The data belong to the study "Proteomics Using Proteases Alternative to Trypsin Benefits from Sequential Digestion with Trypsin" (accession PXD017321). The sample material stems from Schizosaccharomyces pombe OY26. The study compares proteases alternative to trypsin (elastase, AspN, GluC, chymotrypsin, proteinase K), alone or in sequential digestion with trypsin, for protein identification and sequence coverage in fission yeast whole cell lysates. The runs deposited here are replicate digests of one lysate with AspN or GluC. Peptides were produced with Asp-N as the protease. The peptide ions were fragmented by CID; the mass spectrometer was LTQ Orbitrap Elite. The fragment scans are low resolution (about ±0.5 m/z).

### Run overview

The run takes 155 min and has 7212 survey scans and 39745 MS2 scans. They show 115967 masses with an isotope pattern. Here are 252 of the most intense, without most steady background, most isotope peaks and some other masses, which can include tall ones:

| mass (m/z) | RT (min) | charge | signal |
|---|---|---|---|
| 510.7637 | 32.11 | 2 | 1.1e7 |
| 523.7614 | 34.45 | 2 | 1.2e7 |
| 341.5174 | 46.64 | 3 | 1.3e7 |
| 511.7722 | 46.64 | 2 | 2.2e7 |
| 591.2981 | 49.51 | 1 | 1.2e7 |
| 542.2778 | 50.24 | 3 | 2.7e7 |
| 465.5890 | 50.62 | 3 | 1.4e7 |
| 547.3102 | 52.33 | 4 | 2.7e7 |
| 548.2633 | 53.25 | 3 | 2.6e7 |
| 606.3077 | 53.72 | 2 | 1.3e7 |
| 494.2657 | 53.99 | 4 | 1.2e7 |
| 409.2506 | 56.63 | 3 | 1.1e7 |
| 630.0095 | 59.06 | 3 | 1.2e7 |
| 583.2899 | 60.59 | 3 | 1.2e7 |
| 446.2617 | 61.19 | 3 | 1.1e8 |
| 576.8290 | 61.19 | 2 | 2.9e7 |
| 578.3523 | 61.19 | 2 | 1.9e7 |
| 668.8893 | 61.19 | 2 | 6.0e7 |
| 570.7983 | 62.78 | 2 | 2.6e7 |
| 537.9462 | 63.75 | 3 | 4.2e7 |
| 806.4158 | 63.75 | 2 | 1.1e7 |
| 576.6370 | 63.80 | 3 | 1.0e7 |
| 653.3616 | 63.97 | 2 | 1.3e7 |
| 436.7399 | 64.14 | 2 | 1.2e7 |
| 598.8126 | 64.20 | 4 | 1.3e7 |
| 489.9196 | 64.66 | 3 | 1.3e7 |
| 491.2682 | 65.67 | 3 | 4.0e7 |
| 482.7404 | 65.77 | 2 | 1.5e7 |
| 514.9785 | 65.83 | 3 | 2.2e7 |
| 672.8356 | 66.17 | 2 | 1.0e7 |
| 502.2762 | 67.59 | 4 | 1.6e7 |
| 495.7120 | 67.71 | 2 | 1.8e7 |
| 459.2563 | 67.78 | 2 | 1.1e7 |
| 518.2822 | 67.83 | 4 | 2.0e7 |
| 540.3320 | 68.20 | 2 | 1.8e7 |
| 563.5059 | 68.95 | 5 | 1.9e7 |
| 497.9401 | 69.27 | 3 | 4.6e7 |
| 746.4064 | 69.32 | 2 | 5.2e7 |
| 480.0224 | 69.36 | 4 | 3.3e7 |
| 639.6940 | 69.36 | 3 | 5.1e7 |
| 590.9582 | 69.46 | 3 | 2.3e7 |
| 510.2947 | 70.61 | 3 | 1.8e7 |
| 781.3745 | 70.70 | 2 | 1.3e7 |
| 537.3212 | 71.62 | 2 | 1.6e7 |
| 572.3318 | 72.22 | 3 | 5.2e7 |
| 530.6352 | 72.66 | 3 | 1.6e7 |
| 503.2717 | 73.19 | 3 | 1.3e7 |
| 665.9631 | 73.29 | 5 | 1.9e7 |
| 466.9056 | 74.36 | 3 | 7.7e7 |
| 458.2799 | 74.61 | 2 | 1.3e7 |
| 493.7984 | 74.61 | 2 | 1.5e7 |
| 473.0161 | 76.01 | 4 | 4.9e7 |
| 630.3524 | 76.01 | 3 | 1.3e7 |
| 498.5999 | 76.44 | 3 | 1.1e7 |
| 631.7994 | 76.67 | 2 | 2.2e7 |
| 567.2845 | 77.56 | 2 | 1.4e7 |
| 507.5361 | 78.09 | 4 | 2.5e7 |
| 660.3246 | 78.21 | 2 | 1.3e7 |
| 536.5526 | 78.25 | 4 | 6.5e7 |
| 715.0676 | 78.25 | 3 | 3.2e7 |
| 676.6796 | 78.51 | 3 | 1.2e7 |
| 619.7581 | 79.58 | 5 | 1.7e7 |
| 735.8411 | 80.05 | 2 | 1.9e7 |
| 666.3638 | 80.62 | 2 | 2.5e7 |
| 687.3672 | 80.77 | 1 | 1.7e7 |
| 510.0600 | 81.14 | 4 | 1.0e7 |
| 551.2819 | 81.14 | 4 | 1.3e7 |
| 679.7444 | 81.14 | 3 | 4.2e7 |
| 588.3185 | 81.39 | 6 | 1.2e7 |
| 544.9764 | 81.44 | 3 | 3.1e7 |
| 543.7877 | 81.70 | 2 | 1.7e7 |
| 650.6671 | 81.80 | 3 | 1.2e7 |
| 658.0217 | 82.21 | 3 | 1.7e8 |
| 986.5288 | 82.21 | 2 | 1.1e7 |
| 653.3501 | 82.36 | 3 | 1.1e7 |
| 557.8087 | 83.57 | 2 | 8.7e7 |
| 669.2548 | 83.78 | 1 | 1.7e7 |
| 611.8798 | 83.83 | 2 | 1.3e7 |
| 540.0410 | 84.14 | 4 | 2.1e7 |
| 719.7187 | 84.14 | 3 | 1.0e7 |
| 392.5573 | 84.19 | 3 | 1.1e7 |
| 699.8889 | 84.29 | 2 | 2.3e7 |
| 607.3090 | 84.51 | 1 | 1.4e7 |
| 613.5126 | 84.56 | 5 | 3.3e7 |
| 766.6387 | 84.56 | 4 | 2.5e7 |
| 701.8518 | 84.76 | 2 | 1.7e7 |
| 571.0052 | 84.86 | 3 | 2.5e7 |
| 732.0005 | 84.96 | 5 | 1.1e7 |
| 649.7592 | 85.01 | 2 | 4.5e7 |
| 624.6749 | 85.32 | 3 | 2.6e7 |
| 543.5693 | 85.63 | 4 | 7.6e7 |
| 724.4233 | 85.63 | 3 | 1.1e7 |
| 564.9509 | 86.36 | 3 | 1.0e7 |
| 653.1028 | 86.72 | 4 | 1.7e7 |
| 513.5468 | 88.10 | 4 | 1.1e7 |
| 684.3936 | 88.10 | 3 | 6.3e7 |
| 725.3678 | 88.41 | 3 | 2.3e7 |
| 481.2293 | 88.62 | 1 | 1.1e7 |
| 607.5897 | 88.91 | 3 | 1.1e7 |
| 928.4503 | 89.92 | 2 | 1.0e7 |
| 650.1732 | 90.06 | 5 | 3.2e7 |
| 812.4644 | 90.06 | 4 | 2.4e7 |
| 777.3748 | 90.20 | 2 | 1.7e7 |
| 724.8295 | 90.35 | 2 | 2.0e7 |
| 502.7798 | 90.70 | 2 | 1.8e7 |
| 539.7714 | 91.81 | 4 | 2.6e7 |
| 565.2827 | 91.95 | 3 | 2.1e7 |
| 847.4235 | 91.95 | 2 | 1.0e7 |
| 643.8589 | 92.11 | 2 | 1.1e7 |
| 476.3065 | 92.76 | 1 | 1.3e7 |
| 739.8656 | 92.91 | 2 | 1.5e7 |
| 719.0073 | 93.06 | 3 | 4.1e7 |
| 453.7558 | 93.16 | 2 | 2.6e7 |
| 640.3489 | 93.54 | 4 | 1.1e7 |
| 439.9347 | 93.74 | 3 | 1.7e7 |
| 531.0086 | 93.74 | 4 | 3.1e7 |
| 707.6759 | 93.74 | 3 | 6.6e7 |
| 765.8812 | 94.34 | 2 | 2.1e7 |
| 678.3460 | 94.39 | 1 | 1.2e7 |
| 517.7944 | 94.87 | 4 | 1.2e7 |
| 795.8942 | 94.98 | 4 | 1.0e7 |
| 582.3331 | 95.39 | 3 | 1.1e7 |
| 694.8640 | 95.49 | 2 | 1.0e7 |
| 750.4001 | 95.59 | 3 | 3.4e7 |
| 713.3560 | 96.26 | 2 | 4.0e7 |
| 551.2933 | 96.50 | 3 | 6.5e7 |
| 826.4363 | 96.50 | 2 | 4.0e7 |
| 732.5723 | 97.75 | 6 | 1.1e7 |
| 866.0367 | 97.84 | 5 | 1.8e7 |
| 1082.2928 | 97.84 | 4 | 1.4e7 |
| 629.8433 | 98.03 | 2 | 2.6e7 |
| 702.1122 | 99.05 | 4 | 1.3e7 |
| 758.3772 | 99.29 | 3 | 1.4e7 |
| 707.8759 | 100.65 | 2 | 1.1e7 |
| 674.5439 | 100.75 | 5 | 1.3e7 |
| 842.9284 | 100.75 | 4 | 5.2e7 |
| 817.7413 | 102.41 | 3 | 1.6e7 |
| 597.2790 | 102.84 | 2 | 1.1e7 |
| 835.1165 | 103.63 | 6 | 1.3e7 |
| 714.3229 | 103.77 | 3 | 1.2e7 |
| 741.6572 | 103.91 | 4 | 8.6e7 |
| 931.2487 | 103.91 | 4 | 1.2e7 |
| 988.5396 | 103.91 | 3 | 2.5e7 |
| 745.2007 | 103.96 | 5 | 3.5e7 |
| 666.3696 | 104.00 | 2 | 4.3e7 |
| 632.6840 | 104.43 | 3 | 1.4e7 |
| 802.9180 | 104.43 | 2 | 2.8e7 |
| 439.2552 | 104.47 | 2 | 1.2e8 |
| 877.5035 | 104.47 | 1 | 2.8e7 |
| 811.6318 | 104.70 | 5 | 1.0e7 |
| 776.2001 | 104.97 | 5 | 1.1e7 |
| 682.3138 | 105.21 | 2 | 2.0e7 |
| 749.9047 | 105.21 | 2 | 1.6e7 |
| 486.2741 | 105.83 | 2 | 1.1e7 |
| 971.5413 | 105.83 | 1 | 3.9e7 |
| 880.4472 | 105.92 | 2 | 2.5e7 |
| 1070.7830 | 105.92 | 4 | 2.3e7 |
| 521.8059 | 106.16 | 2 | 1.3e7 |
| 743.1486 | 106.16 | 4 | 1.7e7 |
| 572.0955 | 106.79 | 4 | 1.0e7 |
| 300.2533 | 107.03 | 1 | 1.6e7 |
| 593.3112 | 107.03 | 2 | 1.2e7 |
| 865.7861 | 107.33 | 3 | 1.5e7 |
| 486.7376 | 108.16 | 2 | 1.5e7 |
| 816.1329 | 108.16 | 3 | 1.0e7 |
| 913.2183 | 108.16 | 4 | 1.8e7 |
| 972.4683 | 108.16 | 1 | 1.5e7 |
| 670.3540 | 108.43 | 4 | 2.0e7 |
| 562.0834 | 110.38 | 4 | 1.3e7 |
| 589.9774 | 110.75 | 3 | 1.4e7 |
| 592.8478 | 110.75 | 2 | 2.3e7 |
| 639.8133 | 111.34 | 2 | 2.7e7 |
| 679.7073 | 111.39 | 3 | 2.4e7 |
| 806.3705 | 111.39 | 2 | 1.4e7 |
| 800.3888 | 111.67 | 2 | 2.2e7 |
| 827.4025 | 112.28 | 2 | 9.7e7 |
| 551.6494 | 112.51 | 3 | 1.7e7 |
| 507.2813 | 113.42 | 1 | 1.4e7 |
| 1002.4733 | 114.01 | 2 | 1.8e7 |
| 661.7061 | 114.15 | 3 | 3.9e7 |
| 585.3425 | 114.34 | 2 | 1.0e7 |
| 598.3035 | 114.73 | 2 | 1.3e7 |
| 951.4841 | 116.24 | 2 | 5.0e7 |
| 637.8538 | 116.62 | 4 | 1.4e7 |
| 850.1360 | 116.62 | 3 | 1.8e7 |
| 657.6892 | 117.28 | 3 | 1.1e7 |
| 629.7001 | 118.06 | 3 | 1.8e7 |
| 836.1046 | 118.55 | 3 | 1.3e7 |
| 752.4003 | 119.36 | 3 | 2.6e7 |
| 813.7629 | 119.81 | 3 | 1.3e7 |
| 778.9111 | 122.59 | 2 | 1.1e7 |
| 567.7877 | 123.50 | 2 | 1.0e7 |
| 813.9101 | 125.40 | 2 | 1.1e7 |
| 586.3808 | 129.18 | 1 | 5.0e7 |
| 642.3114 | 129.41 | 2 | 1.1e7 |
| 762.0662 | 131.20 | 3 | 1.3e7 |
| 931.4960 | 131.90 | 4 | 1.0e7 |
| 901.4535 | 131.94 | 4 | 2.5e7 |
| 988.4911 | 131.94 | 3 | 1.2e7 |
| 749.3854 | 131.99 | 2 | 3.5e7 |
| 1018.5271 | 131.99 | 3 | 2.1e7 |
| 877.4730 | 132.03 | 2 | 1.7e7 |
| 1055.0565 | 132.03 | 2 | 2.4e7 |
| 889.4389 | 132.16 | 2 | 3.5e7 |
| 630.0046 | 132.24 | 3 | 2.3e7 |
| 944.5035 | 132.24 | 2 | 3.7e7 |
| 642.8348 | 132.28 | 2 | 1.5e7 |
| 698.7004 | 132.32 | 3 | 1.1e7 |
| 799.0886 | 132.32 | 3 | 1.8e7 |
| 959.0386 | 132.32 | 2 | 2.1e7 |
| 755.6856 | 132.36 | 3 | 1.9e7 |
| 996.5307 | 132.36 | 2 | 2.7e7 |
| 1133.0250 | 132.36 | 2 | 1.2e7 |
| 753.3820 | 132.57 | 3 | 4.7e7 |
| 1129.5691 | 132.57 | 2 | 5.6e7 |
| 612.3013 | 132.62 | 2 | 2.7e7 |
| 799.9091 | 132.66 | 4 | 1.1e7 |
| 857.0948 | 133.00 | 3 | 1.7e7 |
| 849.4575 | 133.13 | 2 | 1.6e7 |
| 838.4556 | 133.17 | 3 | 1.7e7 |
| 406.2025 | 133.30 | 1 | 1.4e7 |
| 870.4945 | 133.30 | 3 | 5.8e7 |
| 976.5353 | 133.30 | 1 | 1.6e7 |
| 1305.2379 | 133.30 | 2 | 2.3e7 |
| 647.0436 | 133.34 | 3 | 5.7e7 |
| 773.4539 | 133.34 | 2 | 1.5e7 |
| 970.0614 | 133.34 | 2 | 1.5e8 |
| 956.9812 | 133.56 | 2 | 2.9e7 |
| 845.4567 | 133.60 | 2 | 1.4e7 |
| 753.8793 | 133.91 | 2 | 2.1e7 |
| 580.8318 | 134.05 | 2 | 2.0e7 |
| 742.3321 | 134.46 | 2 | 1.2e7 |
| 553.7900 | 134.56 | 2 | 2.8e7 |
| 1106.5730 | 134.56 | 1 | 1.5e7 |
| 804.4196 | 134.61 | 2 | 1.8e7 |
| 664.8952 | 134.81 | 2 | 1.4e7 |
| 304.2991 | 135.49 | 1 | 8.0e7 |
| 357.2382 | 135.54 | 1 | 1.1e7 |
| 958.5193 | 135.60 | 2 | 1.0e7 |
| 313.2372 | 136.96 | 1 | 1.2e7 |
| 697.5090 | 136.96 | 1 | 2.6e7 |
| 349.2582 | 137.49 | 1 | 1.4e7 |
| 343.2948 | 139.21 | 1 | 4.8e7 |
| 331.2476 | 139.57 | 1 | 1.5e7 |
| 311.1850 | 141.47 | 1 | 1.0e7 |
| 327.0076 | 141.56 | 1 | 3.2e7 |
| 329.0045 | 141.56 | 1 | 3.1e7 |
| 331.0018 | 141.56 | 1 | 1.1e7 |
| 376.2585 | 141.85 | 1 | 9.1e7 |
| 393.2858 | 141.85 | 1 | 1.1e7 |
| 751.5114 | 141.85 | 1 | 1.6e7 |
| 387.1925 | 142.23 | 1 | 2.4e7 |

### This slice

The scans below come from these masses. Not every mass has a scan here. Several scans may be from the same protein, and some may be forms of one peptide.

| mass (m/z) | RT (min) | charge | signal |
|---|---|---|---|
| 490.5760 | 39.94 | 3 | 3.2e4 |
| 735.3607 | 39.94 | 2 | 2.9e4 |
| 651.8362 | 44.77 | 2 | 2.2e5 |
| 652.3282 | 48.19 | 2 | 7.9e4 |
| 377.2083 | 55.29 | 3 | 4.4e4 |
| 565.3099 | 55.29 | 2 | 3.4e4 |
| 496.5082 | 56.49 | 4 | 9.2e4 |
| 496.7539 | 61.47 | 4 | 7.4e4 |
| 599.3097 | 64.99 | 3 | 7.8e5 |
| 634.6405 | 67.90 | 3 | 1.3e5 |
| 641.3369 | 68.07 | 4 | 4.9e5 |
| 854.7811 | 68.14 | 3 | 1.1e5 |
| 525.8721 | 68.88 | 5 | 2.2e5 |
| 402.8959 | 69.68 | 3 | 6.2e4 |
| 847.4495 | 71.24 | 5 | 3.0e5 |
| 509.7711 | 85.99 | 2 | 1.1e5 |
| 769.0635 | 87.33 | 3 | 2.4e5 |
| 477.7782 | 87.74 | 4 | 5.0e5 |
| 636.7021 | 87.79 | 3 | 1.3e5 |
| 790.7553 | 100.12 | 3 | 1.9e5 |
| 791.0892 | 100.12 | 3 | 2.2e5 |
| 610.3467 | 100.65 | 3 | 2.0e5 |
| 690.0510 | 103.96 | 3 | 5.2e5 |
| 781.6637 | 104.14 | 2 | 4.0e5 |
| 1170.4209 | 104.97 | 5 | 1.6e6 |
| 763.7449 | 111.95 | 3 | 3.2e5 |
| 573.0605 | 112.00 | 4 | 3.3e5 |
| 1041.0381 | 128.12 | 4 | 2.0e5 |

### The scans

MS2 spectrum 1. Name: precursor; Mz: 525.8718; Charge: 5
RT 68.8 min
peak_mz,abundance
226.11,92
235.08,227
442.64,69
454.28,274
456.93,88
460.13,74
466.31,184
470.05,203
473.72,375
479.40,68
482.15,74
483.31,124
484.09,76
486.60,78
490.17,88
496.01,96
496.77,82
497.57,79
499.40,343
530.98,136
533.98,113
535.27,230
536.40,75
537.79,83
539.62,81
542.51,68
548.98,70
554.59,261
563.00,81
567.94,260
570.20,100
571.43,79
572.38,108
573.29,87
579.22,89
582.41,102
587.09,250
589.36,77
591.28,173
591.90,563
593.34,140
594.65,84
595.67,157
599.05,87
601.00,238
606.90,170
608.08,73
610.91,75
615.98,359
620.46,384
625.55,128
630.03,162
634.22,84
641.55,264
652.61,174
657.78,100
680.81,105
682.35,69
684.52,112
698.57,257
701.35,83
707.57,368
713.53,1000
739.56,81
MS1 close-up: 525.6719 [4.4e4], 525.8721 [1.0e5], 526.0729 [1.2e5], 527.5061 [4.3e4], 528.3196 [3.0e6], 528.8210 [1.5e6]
Peak assignments: y4 at 479.40; y5 +N at 593.34; y19³⁺ at 713.53; b11²⁺ at 630.03; b12²⁺ +H at 698.57; a2 at 235.08; y10²⁺ or y14³⁺ at 533.98
Putative peptide: DFPKPGDRITMHYTGTLTNGKKF picked at isotope +1 - 0.98
Source protein: Peptidyl-prolyl cis-trans isomerase (fkh1, O42993)

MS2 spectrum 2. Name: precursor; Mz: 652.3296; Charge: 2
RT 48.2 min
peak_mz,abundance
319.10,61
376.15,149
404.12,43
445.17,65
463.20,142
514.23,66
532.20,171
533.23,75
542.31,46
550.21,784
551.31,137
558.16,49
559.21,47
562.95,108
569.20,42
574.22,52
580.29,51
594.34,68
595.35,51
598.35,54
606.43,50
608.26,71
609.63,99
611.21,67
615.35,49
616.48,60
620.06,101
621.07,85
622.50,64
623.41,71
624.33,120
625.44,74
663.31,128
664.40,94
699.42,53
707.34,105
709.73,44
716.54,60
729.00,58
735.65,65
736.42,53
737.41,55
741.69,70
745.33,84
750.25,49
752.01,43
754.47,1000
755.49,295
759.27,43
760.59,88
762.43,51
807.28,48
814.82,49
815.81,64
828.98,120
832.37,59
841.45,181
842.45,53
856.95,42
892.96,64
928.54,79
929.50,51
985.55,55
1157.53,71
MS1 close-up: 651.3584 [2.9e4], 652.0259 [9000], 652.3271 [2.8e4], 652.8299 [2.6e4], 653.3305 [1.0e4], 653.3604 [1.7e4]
Peak assignments: y3 +N[+0.9840]GQ at 319.10; y4 +G at 376.15; y5 +S at 463.20; y6 +S at 550.21; y7 +I at 663.31; y8 +V at 762.43; b5 at 542.31; b7 +VI at 754.47; b8 +S at 841.45; b9 +S at 928.54; b10 +G at 985.55; b12 +N[+0.9840]G at 1157.53; y5-H2O at 445.17; y6-H2O at 532.20; y8-NH3 at 745.33; b6-H2O at 623.41; b6-NH3 at 624.33; b7-NH3 at 737.41; a5 at 514.23; y6 isotope at 551.31; b7 isotope at 755.49; b8 isotope at 842.45; b9 isotope at 929.50
Putative peptide: GVEKQVISSGN[+0.9840]GQ - 0.95
Source protein: Peptidyl-prolyl cis-trans isomerase (fkh1, O42993)

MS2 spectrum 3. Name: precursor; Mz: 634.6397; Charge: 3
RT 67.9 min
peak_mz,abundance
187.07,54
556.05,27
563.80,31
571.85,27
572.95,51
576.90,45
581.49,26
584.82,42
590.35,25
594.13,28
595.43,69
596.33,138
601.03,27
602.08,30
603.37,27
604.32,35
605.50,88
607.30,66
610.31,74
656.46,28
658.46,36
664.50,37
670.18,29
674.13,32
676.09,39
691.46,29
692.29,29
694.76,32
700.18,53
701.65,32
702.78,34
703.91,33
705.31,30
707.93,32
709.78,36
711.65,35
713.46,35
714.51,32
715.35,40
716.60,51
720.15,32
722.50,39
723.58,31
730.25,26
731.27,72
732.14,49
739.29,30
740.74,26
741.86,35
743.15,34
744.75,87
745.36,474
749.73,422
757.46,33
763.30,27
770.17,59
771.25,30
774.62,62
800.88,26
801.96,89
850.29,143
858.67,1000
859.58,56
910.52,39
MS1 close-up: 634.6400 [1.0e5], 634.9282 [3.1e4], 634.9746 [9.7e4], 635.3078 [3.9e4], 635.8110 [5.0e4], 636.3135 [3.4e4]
Peak assignments: y2 +PA at 187.07; y13²⁺ at 749.73; y15²⁺ +AM at 850.29; y16³⁺ +S at 596.33; b14²⁺ at 801.96; b15²⁺ +L at 858.67
Putative peptide: DSAMFGRHNSKNWALPA - 0.90
Source protein: Protein BZZ1 (bzz1, Q09746)

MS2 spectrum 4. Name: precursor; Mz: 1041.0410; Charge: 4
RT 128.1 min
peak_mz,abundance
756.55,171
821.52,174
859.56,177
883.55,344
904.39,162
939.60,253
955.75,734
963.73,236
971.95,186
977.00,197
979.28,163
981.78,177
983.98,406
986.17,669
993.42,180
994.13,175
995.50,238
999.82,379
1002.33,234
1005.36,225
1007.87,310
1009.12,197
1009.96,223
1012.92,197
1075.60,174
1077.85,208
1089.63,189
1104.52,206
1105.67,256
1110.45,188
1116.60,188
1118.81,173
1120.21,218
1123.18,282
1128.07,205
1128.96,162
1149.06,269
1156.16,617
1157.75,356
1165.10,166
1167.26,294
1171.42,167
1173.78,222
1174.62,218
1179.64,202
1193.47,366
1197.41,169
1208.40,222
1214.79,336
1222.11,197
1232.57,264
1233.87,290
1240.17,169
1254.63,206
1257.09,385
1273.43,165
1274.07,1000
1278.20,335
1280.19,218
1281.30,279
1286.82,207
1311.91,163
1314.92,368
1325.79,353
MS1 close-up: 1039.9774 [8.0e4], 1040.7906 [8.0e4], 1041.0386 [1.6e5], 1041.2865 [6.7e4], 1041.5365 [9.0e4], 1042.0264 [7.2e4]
Peak assignments: nothing assigned
Putative peptide: no peptide assigned

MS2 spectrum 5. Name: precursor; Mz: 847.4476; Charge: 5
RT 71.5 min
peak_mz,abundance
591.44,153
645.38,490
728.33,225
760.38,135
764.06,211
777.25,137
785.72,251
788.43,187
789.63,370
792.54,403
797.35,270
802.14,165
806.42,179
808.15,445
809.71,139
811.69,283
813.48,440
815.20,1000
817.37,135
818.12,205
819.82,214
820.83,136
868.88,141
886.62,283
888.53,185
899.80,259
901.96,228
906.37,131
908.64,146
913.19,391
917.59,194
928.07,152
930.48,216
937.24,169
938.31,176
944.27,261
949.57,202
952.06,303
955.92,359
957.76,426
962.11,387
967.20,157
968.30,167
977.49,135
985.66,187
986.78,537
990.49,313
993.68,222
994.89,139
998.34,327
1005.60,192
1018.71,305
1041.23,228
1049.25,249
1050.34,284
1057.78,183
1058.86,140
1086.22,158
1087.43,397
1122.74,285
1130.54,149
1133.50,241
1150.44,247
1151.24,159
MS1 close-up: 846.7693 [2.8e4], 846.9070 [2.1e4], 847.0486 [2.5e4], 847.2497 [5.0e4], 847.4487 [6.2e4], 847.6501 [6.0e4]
Peak assignments: nothing assigned
Putative peptide: no reliable match

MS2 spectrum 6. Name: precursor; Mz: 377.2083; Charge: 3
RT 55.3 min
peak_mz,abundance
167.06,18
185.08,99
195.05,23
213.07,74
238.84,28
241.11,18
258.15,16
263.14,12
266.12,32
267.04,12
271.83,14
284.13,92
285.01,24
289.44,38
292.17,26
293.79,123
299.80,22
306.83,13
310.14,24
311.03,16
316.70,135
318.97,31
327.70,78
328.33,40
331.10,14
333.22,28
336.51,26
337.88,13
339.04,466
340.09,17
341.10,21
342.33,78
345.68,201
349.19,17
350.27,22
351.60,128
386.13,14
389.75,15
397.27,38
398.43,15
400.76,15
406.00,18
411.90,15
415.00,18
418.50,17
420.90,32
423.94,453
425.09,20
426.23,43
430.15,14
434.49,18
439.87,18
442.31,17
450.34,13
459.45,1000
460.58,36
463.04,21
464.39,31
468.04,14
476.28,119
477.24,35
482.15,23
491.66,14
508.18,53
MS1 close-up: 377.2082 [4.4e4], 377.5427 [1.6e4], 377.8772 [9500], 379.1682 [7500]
Peak assignments: y4 at 476.28; y5²⁺ +R at 316.70; y7²⁺ +LT at 423.94; y8²⁺ +A at 459.45; y9³⁺ +P at 339.04; b2 +DP at 213.07; b3 +A at 284.13; b4 +L at 397.27; a2 at 185.08; y4 isotope at 477.24
Putative peptide: DPALTRPGRF - 0.99
Source protein: ATP-dependent zinc metalloprotease YME1 homolog (SPCC965.04c, O59824)

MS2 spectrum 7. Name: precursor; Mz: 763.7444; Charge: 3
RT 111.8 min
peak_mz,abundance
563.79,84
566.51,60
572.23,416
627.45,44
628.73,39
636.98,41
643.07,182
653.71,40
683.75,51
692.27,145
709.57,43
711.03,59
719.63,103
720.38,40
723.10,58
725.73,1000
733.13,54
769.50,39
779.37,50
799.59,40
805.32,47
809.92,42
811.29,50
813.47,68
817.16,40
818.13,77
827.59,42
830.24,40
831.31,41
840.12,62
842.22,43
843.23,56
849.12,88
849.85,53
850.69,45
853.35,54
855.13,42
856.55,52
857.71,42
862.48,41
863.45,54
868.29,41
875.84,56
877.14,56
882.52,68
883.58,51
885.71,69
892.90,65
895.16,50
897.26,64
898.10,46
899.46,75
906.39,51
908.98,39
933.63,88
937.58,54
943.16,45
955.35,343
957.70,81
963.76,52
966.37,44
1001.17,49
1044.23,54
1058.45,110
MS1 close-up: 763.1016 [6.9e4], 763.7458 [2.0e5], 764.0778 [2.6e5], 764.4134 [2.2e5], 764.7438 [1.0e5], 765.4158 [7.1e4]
Peak assignments: y10²⁺ at 563.79; y12²⁺ +EE at 692.27; y15³⁺ +SSR at 572.23; y17³⁺ +PD at 643.07; y19³⁺ +TF at 725.73; b8 at 906.39; b19²⁺ at 1058.45; y19-H2O³⁺ at 719.63
Putative peptide: DTFPDSSREELILSALRALR - 0.90
Source protein: Probable proteasome subunit alpha type-6 (SPAC6G10.04c, O14250)

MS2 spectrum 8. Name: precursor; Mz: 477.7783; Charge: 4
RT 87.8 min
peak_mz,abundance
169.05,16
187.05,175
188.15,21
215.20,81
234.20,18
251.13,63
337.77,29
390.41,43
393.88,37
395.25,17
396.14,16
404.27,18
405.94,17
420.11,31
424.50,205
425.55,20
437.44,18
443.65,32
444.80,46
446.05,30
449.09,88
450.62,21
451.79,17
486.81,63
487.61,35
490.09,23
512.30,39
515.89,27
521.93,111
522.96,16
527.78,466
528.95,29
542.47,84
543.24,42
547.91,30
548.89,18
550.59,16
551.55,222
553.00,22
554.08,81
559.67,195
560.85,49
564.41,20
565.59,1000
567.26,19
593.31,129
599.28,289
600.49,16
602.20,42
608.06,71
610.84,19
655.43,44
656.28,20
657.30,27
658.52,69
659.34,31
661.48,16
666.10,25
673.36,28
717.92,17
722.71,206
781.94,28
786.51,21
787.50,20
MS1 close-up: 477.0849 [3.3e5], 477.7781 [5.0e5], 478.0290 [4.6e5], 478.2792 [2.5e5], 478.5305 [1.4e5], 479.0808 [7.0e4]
Peak assignments: y5 at 602.20; y6 +A at 673.36; y7 +L at 786.51; y9²⁺ +SV at 486.81; y10²⁺ +E at 551.55; y11²⁺ +I at 608.06; y12²⁺ +T at 658.52; y13²⁺ +K at 722.71; y14³⁺ +H at 527.78; y15³⁺ +L at 565.59; b2 +DV at 215.20; b5 +LHK at 593.31; b9²⁺ at 512.30; y6-H2O at 655.43; y10-H2O²⁺ at 542.47; a2 at 187.05; y11-NH3²⁺ or y11-H2O²⁺ at 599.28; y6-H2O isotope at 656.28
Putative peptide: DVLHKTIESVLARGEKL - 0.99
Source protein: Synaptobrevin homolog ykt6 (ykt6, O60073)

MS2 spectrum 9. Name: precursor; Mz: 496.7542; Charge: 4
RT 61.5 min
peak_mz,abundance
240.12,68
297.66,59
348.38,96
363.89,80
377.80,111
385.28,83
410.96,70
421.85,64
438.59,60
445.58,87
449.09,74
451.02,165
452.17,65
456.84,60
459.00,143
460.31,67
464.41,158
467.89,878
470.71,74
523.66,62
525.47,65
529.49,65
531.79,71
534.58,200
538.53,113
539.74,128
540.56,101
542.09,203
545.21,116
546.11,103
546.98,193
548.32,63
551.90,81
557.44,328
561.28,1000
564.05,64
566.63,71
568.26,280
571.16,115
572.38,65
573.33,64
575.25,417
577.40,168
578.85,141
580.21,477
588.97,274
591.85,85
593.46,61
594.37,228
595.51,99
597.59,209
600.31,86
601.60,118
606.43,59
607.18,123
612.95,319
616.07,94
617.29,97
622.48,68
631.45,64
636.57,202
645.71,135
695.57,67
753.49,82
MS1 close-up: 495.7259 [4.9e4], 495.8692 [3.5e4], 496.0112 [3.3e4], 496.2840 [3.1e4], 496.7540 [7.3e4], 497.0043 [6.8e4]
Peak assignments: y5 at 594.37; y6²⁺ +T at 348.38; y10²⁺ at 534.58; y11²⁺ +Y at 616.07; b3 +DRI at 385.28; b5 +TM at 617.29; b6²⁺ +H at 377.80; b9²⁺ +YTG at 538.53; b10²⁺ +T at 588.97; b11²⁺ +L at 645.71; b13²⁺ +TN[+0.9840] at 753.49; b5-NH3 at 600.31; y5 isotope at 595.51
Putative peptide: DRITMHYTGTLTN[+0.9840]GKKF - 0.95
Source protein: Peptidyl-prolyl cis-trans isomerase (fkh1, O42993)

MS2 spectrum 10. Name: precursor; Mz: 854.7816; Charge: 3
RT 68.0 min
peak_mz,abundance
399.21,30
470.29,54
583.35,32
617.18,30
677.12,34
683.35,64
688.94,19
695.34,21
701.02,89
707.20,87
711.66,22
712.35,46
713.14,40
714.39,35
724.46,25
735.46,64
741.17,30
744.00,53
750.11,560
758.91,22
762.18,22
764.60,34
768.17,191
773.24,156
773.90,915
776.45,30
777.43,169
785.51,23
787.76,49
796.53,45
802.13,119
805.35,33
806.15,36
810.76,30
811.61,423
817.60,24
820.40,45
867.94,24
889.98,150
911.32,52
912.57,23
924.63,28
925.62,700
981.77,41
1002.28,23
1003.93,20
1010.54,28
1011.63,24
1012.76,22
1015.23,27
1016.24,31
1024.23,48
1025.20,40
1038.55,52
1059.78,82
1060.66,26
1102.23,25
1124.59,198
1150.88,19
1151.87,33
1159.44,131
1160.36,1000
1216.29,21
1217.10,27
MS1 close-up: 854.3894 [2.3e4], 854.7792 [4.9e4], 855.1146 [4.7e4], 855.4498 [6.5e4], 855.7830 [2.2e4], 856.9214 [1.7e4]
Peak assignments: y7 at 714.39; y8 +A at 785.51; y10 +PQ at 1010.54; y24²⁺ at 1160.36; y24³⁺ at 773.90; b15²⁺ at 712.35; b21²⁺ at 1024.23; b22²⁺ +A at 1059.78; b23³⁺ +E at 750.11; b24²⁺ +A at 1159.44; b9-H2O at 820.40
Putative peptide: DKGPAAARASRAAAEEPQAPTAEAIL - 0.90
Source protein: Probable proteasome subunit alpha type-6 (SPAC6G10.04c, O14250)

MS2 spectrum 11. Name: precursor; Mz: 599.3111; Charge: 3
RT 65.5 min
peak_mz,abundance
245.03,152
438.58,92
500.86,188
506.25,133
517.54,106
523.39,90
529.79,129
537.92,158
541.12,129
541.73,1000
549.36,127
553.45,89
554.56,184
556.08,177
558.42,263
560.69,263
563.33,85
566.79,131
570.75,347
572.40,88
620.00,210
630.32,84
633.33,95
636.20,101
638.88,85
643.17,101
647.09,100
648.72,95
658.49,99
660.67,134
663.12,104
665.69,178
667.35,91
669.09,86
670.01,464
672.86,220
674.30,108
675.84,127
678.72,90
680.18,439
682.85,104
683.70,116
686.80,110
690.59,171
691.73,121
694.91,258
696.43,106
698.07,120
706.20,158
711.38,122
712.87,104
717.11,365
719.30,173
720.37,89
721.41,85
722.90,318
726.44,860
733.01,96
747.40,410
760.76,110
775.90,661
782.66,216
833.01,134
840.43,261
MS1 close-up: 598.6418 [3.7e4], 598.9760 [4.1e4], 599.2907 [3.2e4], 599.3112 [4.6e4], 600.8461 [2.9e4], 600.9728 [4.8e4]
Peak assignments: y2 +IL at 245.03; b10²⁺ at 506.25; b11²⁺ +A at 541.73; b17²⁺ at 833.01
Putative peptide: ASRAAAEEPQAPTAEAIL - 0.25
Source protein: Probable proteasome subunit alpha type-6 (SPAC6G10.04c, O14250), if the peptide is right

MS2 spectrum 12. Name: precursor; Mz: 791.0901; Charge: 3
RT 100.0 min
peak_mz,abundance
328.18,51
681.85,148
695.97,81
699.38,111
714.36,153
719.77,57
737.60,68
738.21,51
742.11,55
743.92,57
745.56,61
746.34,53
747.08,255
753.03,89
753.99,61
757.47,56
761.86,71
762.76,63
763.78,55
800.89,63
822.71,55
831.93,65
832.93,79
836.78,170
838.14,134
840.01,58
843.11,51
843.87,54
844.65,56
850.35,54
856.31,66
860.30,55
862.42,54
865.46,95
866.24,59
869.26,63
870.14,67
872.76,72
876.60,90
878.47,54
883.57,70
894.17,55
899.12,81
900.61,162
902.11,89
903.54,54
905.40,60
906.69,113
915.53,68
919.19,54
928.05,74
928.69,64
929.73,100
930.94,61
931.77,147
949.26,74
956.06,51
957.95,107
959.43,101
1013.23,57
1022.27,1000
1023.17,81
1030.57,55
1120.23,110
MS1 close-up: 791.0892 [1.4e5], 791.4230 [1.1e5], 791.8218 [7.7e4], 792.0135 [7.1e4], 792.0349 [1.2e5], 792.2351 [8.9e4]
Peak assignments: y3 +PVL at 328.18; y6 +KNE at 699.38; y8 +IA at 883.57; b9 at 1030.57; b14²⁺ at 800.89; b15²⁺ +A at 836.78; b16²⁺ +K at 900.61; b17²⁺ +N at 957.95; b18²⁺ +E at 1022.27; b18³⁺ at 681.85; b19³⁺ +P at 714.36; b20²⁺ +V at 1120.23; y8-H2O at 865.46
Putative peptide: DTLSQRTVEIQSEIAKNEPVL picked at isotope +1 - 0.90
Source protein: Protein BZZ1 (bzz1, Q09746)

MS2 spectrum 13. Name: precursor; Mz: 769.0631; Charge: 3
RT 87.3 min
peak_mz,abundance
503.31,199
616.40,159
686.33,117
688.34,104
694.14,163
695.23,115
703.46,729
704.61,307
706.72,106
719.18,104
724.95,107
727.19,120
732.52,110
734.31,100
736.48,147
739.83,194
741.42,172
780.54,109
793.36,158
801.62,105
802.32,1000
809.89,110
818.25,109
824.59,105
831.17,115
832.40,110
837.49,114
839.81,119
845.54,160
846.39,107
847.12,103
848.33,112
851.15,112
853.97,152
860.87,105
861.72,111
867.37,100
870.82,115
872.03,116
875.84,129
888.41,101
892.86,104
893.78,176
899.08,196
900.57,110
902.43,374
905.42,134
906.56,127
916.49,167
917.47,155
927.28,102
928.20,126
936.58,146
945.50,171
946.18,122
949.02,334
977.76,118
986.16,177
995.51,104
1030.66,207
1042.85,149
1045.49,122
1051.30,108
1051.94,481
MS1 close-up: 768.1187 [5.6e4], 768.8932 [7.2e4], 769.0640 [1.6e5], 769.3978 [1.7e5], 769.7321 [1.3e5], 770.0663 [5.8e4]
Peak assignments: y5 at 503.31; y6 +I at 616.40; y7 +S at 703.46; y9 +NV at 916.49; b15²⁺ at 845.54; b16²⁺ +I at 902.43; b19²⁺ +SVI at 1051.94; y8 or b14²⁺ at 802.32; y7 isotope at 704.61
Putative peptide: DTLSKDQELTEENVSISVIGK - 0.99
Source protein: Probable proteasome subunit alpha type-6 (SPAC6G10.04c, O14250)

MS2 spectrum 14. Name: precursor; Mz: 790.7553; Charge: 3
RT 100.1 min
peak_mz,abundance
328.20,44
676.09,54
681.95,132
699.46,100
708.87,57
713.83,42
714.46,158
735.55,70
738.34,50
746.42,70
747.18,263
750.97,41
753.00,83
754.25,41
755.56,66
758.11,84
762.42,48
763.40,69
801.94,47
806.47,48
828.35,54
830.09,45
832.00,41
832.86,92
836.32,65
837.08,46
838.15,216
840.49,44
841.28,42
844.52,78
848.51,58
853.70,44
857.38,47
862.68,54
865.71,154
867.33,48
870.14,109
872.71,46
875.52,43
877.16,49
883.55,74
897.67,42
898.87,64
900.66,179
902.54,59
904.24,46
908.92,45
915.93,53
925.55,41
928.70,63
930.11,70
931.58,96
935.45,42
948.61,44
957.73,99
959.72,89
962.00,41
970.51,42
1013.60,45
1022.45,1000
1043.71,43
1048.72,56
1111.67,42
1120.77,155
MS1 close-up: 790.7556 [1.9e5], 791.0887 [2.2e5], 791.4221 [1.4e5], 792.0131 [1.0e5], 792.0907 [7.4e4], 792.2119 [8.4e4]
Peak assignments: y3 +PVL at 328.20; y6 +KNE at 699.46; b16²⁺ at 900.66; b17²⁺ +N at 957.73; b18²⁺ +E at 1022.45; b18³⁺ at 681.95; b19³⁺ +P at 714.46; b20³⁺ +V at 747.18
Putative peptide: DTLSQRTVEIQSEIAKNEPVL - 0.90
Source protein: Protein BZZ1 (bzz1, Q09746)

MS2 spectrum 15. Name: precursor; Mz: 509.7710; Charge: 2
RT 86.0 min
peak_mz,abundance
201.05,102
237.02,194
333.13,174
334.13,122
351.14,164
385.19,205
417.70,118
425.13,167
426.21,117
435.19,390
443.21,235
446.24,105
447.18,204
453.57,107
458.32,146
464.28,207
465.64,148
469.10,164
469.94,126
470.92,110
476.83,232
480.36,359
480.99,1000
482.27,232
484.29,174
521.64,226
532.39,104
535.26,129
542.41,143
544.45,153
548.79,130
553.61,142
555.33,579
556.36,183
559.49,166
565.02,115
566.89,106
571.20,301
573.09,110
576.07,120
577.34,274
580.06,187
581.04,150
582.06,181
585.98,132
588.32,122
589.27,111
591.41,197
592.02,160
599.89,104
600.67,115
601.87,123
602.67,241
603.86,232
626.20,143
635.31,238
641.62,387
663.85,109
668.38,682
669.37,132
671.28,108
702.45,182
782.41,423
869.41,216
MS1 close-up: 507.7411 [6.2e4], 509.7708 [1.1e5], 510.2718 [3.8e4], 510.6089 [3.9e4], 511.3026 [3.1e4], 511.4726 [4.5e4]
Peak assignments: y2 +SM at 237.02; y3 +N at 351.14; y4 +L at 464.28; y5 +A at 535.26; b3 +DIR at 385.19; b4 +V at 484.29; b5 +A at 555.33; b6 +L at 668.38; b7 +N at 782.41; b8 +S at 869.41; b8²⁺ at 435.19; y3-H2O at 333.13; y4-NH3 at 447.18; a2 at 201.05; b5 isotope at 556.36; b6 isotope at 669.37
Putative peptide: DIRVALNSM - 0.99
Source protein: Riboflavin kinase (fmn1, O74866)

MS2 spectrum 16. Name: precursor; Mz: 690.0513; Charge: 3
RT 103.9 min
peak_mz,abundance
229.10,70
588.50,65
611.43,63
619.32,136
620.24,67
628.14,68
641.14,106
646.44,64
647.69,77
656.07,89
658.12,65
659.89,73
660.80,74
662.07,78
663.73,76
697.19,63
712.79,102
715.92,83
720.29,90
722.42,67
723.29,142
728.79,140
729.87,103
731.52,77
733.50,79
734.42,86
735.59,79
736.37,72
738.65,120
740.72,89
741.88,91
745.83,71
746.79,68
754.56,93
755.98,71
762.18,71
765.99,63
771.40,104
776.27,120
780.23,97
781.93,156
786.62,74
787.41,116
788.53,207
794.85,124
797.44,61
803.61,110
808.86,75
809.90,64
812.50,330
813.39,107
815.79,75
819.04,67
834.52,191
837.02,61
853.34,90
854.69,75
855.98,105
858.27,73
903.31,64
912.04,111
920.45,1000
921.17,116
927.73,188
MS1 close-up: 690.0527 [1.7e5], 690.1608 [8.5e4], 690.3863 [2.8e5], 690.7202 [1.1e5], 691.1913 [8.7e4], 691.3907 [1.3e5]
Peak assignments: y2 +PI at 229.10; y11²⁺ at 628.14; y15²⁺ at 834.52; y17²⁺ +SV at 927.73; b14²⁺ at 755.98; b15²⁺ +L at 812.50; b16²⁺ +S at 855.98; b17²⁺ +E at 920.45; b15-H2O²⁺ at 803.61
Putative peptide: DVSVGSRLNNLNKLLSEPI - 0.90
Source protein: ATP synthase subunit 5, mitochondrial (atp5, O74479)

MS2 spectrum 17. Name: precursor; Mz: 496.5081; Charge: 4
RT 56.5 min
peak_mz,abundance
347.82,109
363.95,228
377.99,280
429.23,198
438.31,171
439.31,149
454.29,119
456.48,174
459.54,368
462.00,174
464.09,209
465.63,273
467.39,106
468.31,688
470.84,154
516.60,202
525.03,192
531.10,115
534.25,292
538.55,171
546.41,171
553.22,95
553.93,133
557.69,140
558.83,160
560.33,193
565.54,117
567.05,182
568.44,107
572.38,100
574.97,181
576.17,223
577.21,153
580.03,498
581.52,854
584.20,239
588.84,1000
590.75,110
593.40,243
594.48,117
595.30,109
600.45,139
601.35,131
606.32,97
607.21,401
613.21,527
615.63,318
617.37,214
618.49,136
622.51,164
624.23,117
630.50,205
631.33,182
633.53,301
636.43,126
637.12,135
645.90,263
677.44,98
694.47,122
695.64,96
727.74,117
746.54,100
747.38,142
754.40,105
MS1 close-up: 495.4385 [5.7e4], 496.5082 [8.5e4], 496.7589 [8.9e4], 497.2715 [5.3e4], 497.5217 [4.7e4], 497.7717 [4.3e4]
Compared with scan 9, the neutral mass is about 0.98 Da lighter. The peaks in common include scan 9's b5, b9²⁺, b10²⁺ and y11²⁺.
Peak assignments: y5 at 593.40; y6 +T at 694.47; y11²⁺ at 615.63; b5 at 617.37; b6 +H at 754.40; b7²⁺ +Y at 459.54; b9²⁺ +TG at 538.55; b10²⁺ +T at 588.84; b4-H2O at 468.31; y5 isotope at 594.48
Putative peptide: DRITMHYTGTLTNGKKF - 0.99
Source protein: Peptidyl-prolyl cis-trans isomerase (fkh1, O42993)

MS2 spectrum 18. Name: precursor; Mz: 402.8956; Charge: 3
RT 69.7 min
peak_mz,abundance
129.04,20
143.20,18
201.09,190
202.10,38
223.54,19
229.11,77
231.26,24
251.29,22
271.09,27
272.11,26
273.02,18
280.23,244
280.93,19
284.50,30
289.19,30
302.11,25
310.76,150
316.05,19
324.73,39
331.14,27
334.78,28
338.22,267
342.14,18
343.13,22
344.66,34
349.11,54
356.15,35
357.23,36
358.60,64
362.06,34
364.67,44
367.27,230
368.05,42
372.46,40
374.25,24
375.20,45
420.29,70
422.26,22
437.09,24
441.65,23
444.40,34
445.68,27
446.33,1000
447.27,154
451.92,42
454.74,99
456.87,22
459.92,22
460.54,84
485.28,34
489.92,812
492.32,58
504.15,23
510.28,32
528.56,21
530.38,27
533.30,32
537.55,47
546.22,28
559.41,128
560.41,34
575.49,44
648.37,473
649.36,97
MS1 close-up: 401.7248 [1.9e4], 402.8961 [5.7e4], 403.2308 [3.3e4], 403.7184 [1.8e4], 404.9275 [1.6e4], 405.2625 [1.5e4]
Peak assignments: y4 at 446.33; y5 +L at 559.41; y5²⁺ at 280.23; y9²⁺ at 489.92; b2 +DI at 229.11; b3 +K at 357.23; b5 +AG at 485.28; b6 +Y at 648.37; a2 at 201.09; y4 isotope at 447.27; y5 isotope at 560.41; b6 isotope at 649.36
Putative peptide: DIKAGYLGKLE - 0.99
Source protein: Palmitoyl-protein thioesterase-dolichyl pyrophosphate phosphatase fusion 1 (pdf1, O59747)

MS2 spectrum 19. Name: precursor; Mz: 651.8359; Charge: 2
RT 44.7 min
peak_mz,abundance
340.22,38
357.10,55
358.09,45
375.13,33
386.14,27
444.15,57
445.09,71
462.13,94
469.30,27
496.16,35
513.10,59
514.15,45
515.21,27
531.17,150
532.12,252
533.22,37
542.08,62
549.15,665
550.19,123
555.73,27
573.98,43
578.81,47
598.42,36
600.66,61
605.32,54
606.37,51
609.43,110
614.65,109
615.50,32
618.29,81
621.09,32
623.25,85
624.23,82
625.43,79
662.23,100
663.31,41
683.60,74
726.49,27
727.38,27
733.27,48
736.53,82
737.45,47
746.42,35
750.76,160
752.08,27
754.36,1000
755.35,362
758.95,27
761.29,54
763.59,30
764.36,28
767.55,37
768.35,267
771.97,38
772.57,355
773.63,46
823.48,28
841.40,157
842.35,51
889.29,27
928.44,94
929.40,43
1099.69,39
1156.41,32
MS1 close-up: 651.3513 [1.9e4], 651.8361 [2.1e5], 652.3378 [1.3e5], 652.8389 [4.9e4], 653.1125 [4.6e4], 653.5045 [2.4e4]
Relative to scan 2, this peptide measures about 0.99 Da lighter. Shared peaks include that scan's b7, b8 and b9.
Peak assignments: y4 at 375.13; y5 +S at 462.13; y6 +S at 549.15; y7 +I at 662.23; y8 +V at 761.29; y9 +Q at 889.29; b7 at 754.36; b8 +S at 841.40; b9 +S at 928.44; y4-H2O at 357.10; y5-H2O at 444.15; y5-NH3 at 445.09; y6-H2O at 531.17; y6-NH3 at 532.12; b8-H2O at 823.48; a4 at 386.14; b6-H2O or y12²⁺ at 623.25; y6-NH3 isotope at 533.22; y6 isotope at 550.19; y7 isotope at 663.31; b7 isotope at 755.35; b8 isotope at 842.35; b9 isotope at 929.40
Putative peptide: GVEKQVISSGNGQ - 0.99
Source protein: Peptidyl-prolyl cis-trans isomerase (fkh1, O42993)

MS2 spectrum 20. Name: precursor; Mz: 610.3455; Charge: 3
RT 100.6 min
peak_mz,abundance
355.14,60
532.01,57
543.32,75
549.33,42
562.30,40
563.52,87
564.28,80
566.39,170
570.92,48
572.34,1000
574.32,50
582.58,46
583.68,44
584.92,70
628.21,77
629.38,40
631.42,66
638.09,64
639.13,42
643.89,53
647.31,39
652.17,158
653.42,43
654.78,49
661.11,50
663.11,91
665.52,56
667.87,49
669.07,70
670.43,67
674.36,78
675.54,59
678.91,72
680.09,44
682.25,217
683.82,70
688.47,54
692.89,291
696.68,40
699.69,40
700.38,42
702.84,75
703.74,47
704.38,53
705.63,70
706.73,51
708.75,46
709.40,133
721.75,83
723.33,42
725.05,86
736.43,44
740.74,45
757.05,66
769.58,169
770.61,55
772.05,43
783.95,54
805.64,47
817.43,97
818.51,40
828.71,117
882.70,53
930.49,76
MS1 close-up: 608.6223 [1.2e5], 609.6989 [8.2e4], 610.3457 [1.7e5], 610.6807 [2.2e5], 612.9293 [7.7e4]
Peak assignments: y10²⁺ at 563.52; y12²⁺ +EE at 692.89; y15³⁺ +SSR at 572.34; b6 at 704.38; b7 +L at 817.43; b8 +I at 930.49; y7-NH3 at 769.58; b7 isotope at 818.51
Putative peptide: DSSREELILSALRALR - 0.90
Source protein: Probable proteasome subunit alpha type-6 (SPAC6G10.04c, O14250)

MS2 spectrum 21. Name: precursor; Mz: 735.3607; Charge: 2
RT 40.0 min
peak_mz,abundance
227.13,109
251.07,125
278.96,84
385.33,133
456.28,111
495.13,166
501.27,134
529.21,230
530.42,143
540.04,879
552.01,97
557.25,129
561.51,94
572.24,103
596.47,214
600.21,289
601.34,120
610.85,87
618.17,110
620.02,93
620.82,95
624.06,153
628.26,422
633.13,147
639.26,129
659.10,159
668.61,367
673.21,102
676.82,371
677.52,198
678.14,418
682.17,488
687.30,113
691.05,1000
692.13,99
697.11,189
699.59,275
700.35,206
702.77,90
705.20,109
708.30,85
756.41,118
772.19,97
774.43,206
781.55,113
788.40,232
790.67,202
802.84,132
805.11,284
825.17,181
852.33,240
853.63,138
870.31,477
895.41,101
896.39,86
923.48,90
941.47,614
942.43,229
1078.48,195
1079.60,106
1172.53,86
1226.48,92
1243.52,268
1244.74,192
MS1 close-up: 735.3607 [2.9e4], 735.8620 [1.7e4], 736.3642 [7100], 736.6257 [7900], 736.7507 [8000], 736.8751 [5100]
Peak assignments: y2 +HA at 227.13; y5 +ASA at 456.28; y6 +T at 557.25; y7 +A at 628.26; y8 +K at 756.41; y9 +N at 870.31; y10 +A at 941.47; y11 +H at 1078.48; y11²⁺ at 540.04; y12²⁺ +I at 596.47; y13²⁺ +Y at 678.14; b2 +DY at 278.96; b4 +IH at 529.21; b5 +A at 600.21; b11 at 1172.53; b12 +A at 1243.52; b13²⁺ +H at 691.05; b8-H2O at 895.41; b12-NH3 at 1226.48; a2 at 251.07; a4 at 501.27; a5 at 572.24; b5 isotope at 601.34; y10 isotope at 942.43; y11 isotope at 1079.60
Putative peptide: DYIHANKATASAHA - 0.99
Source protein: Cell division control protein 73 (cdc73, Q9UUE7)

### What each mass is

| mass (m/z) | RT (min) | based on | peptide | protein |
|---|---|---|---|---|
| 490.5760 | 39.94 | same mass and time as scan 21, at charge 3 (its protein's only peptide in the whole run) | DYIHANKATASAHA | cdc73 (rests on one peptide) |
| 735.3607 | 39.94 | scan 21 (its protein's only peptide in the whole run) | DYIHANKATASAHA | cdc73 (rests on one peptide) |
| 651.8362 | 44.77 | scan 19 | GVEKQVISSGNGQ | fkh1 |
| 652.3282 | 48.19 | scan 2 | GVEKQVISSGN[+0.9840]GQ | fkh1 |
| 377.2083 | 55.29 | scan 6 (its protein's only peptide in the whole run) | DPALTRPGRF | SPCC965.04c (rests on one peptide) |
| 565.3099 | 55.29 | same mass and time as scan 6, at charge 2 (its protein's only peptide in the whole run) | DPALTRPGRF | SPCC965.04c (rests on one peptide) |
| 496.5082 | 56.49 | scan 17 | DRITMHYTGTLTNGKKF | fkh1 |
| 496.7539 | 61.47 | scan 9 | DRITMHYTGTLTN[+0.9840]GKKF | fkh1 |
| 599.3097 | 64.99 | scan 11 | ASRAAAEEPQAPTAEAIL (only a guess) | SPAC6G10.04c, if the peptide is right |
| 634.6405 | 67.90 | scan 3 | DSAMFGRHNSKNWALPA | bzz1 |
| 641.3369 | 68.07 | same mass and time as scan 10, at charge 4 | DKGPAAARASRAAAEEPQAPTAEAIL | SPAC6G10.04c |
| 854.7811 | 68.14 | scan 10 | DKGPAAARASRAAAEEPQAPTAEAIL | SPAC6G10.04c |
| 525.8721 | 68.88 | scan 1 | DFPKPGDRITMHYTGTLTNGKKF picked at isotope +1 | fkh1 |
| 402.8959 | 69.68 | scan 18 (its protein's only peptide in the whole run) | DIKAGYLGKLE | pdf1 (rests on one peptide) |
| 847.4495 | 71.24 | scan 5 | unlabelled | - |
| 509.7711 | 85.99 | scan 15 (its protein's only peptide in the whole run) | DIRVALNSM | fmn1 (rests on one peptide) |
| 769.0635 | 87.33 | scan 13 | DTLSKDQELTEENVSISVIGK | SPAC6G10.04c |
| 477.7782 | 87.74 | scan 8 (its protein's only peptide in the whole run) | DVLHKTIESVLARGEKL | ykt6 (rests on one peptide) |
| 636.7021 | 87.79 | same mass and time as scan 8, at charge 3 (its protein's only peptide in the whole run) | DVLHKTIESVLARGEKL | ykt6 (rests on one peptide) |
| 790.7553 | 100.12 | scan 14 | DTLSQRTVEIQSEIAKNEPVL | bzz1 |
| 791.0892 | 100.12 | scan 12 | DTLSQRTVEIQSEIAKNEPVL picked at isotope +1 | bzz1 |
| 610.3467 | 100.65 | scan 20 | DSSREELILSALRALR | SPAC6G10.04c |
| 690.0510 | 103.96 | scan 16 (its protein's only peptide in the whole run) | DVSVGSRLNNLNKLLSEPI | atp5 (rests on one peptide) |
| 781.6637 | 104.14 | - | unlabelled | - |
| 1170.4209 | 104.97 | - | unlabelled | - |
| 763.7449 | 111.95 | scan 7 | DTFPDSSREELILSALRALR | SPAC6G10.04c |
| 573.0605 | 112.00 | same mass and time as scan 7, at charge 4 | DTFPDSSREELILSALRALR | SPAC6G10.04c |
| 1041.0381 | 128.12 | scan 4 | unlabelled | - |

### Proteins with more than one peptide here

- Scans 1, 2, 9, 17 and 19: 3 peptides of Peptidyl-prolyl cis-trans isomerase (fkh1, O42993). These scans cover residues 2-37 of its 112 residues.
- Scans 3, 12 and 14: 2 peptides of Protein BZZ1 (bzz1, Q09746). These scans cover residues 251-288 of its 642 residues.
- Scans 7, 10, 13 and 20: 4 peptides of Probable proteasome subunit alpha type-6 (SPAC6G10.04c, O14250). These scans cover residues 177-217 and 238-263 of its 272 residues. Scan 11 may belong here too.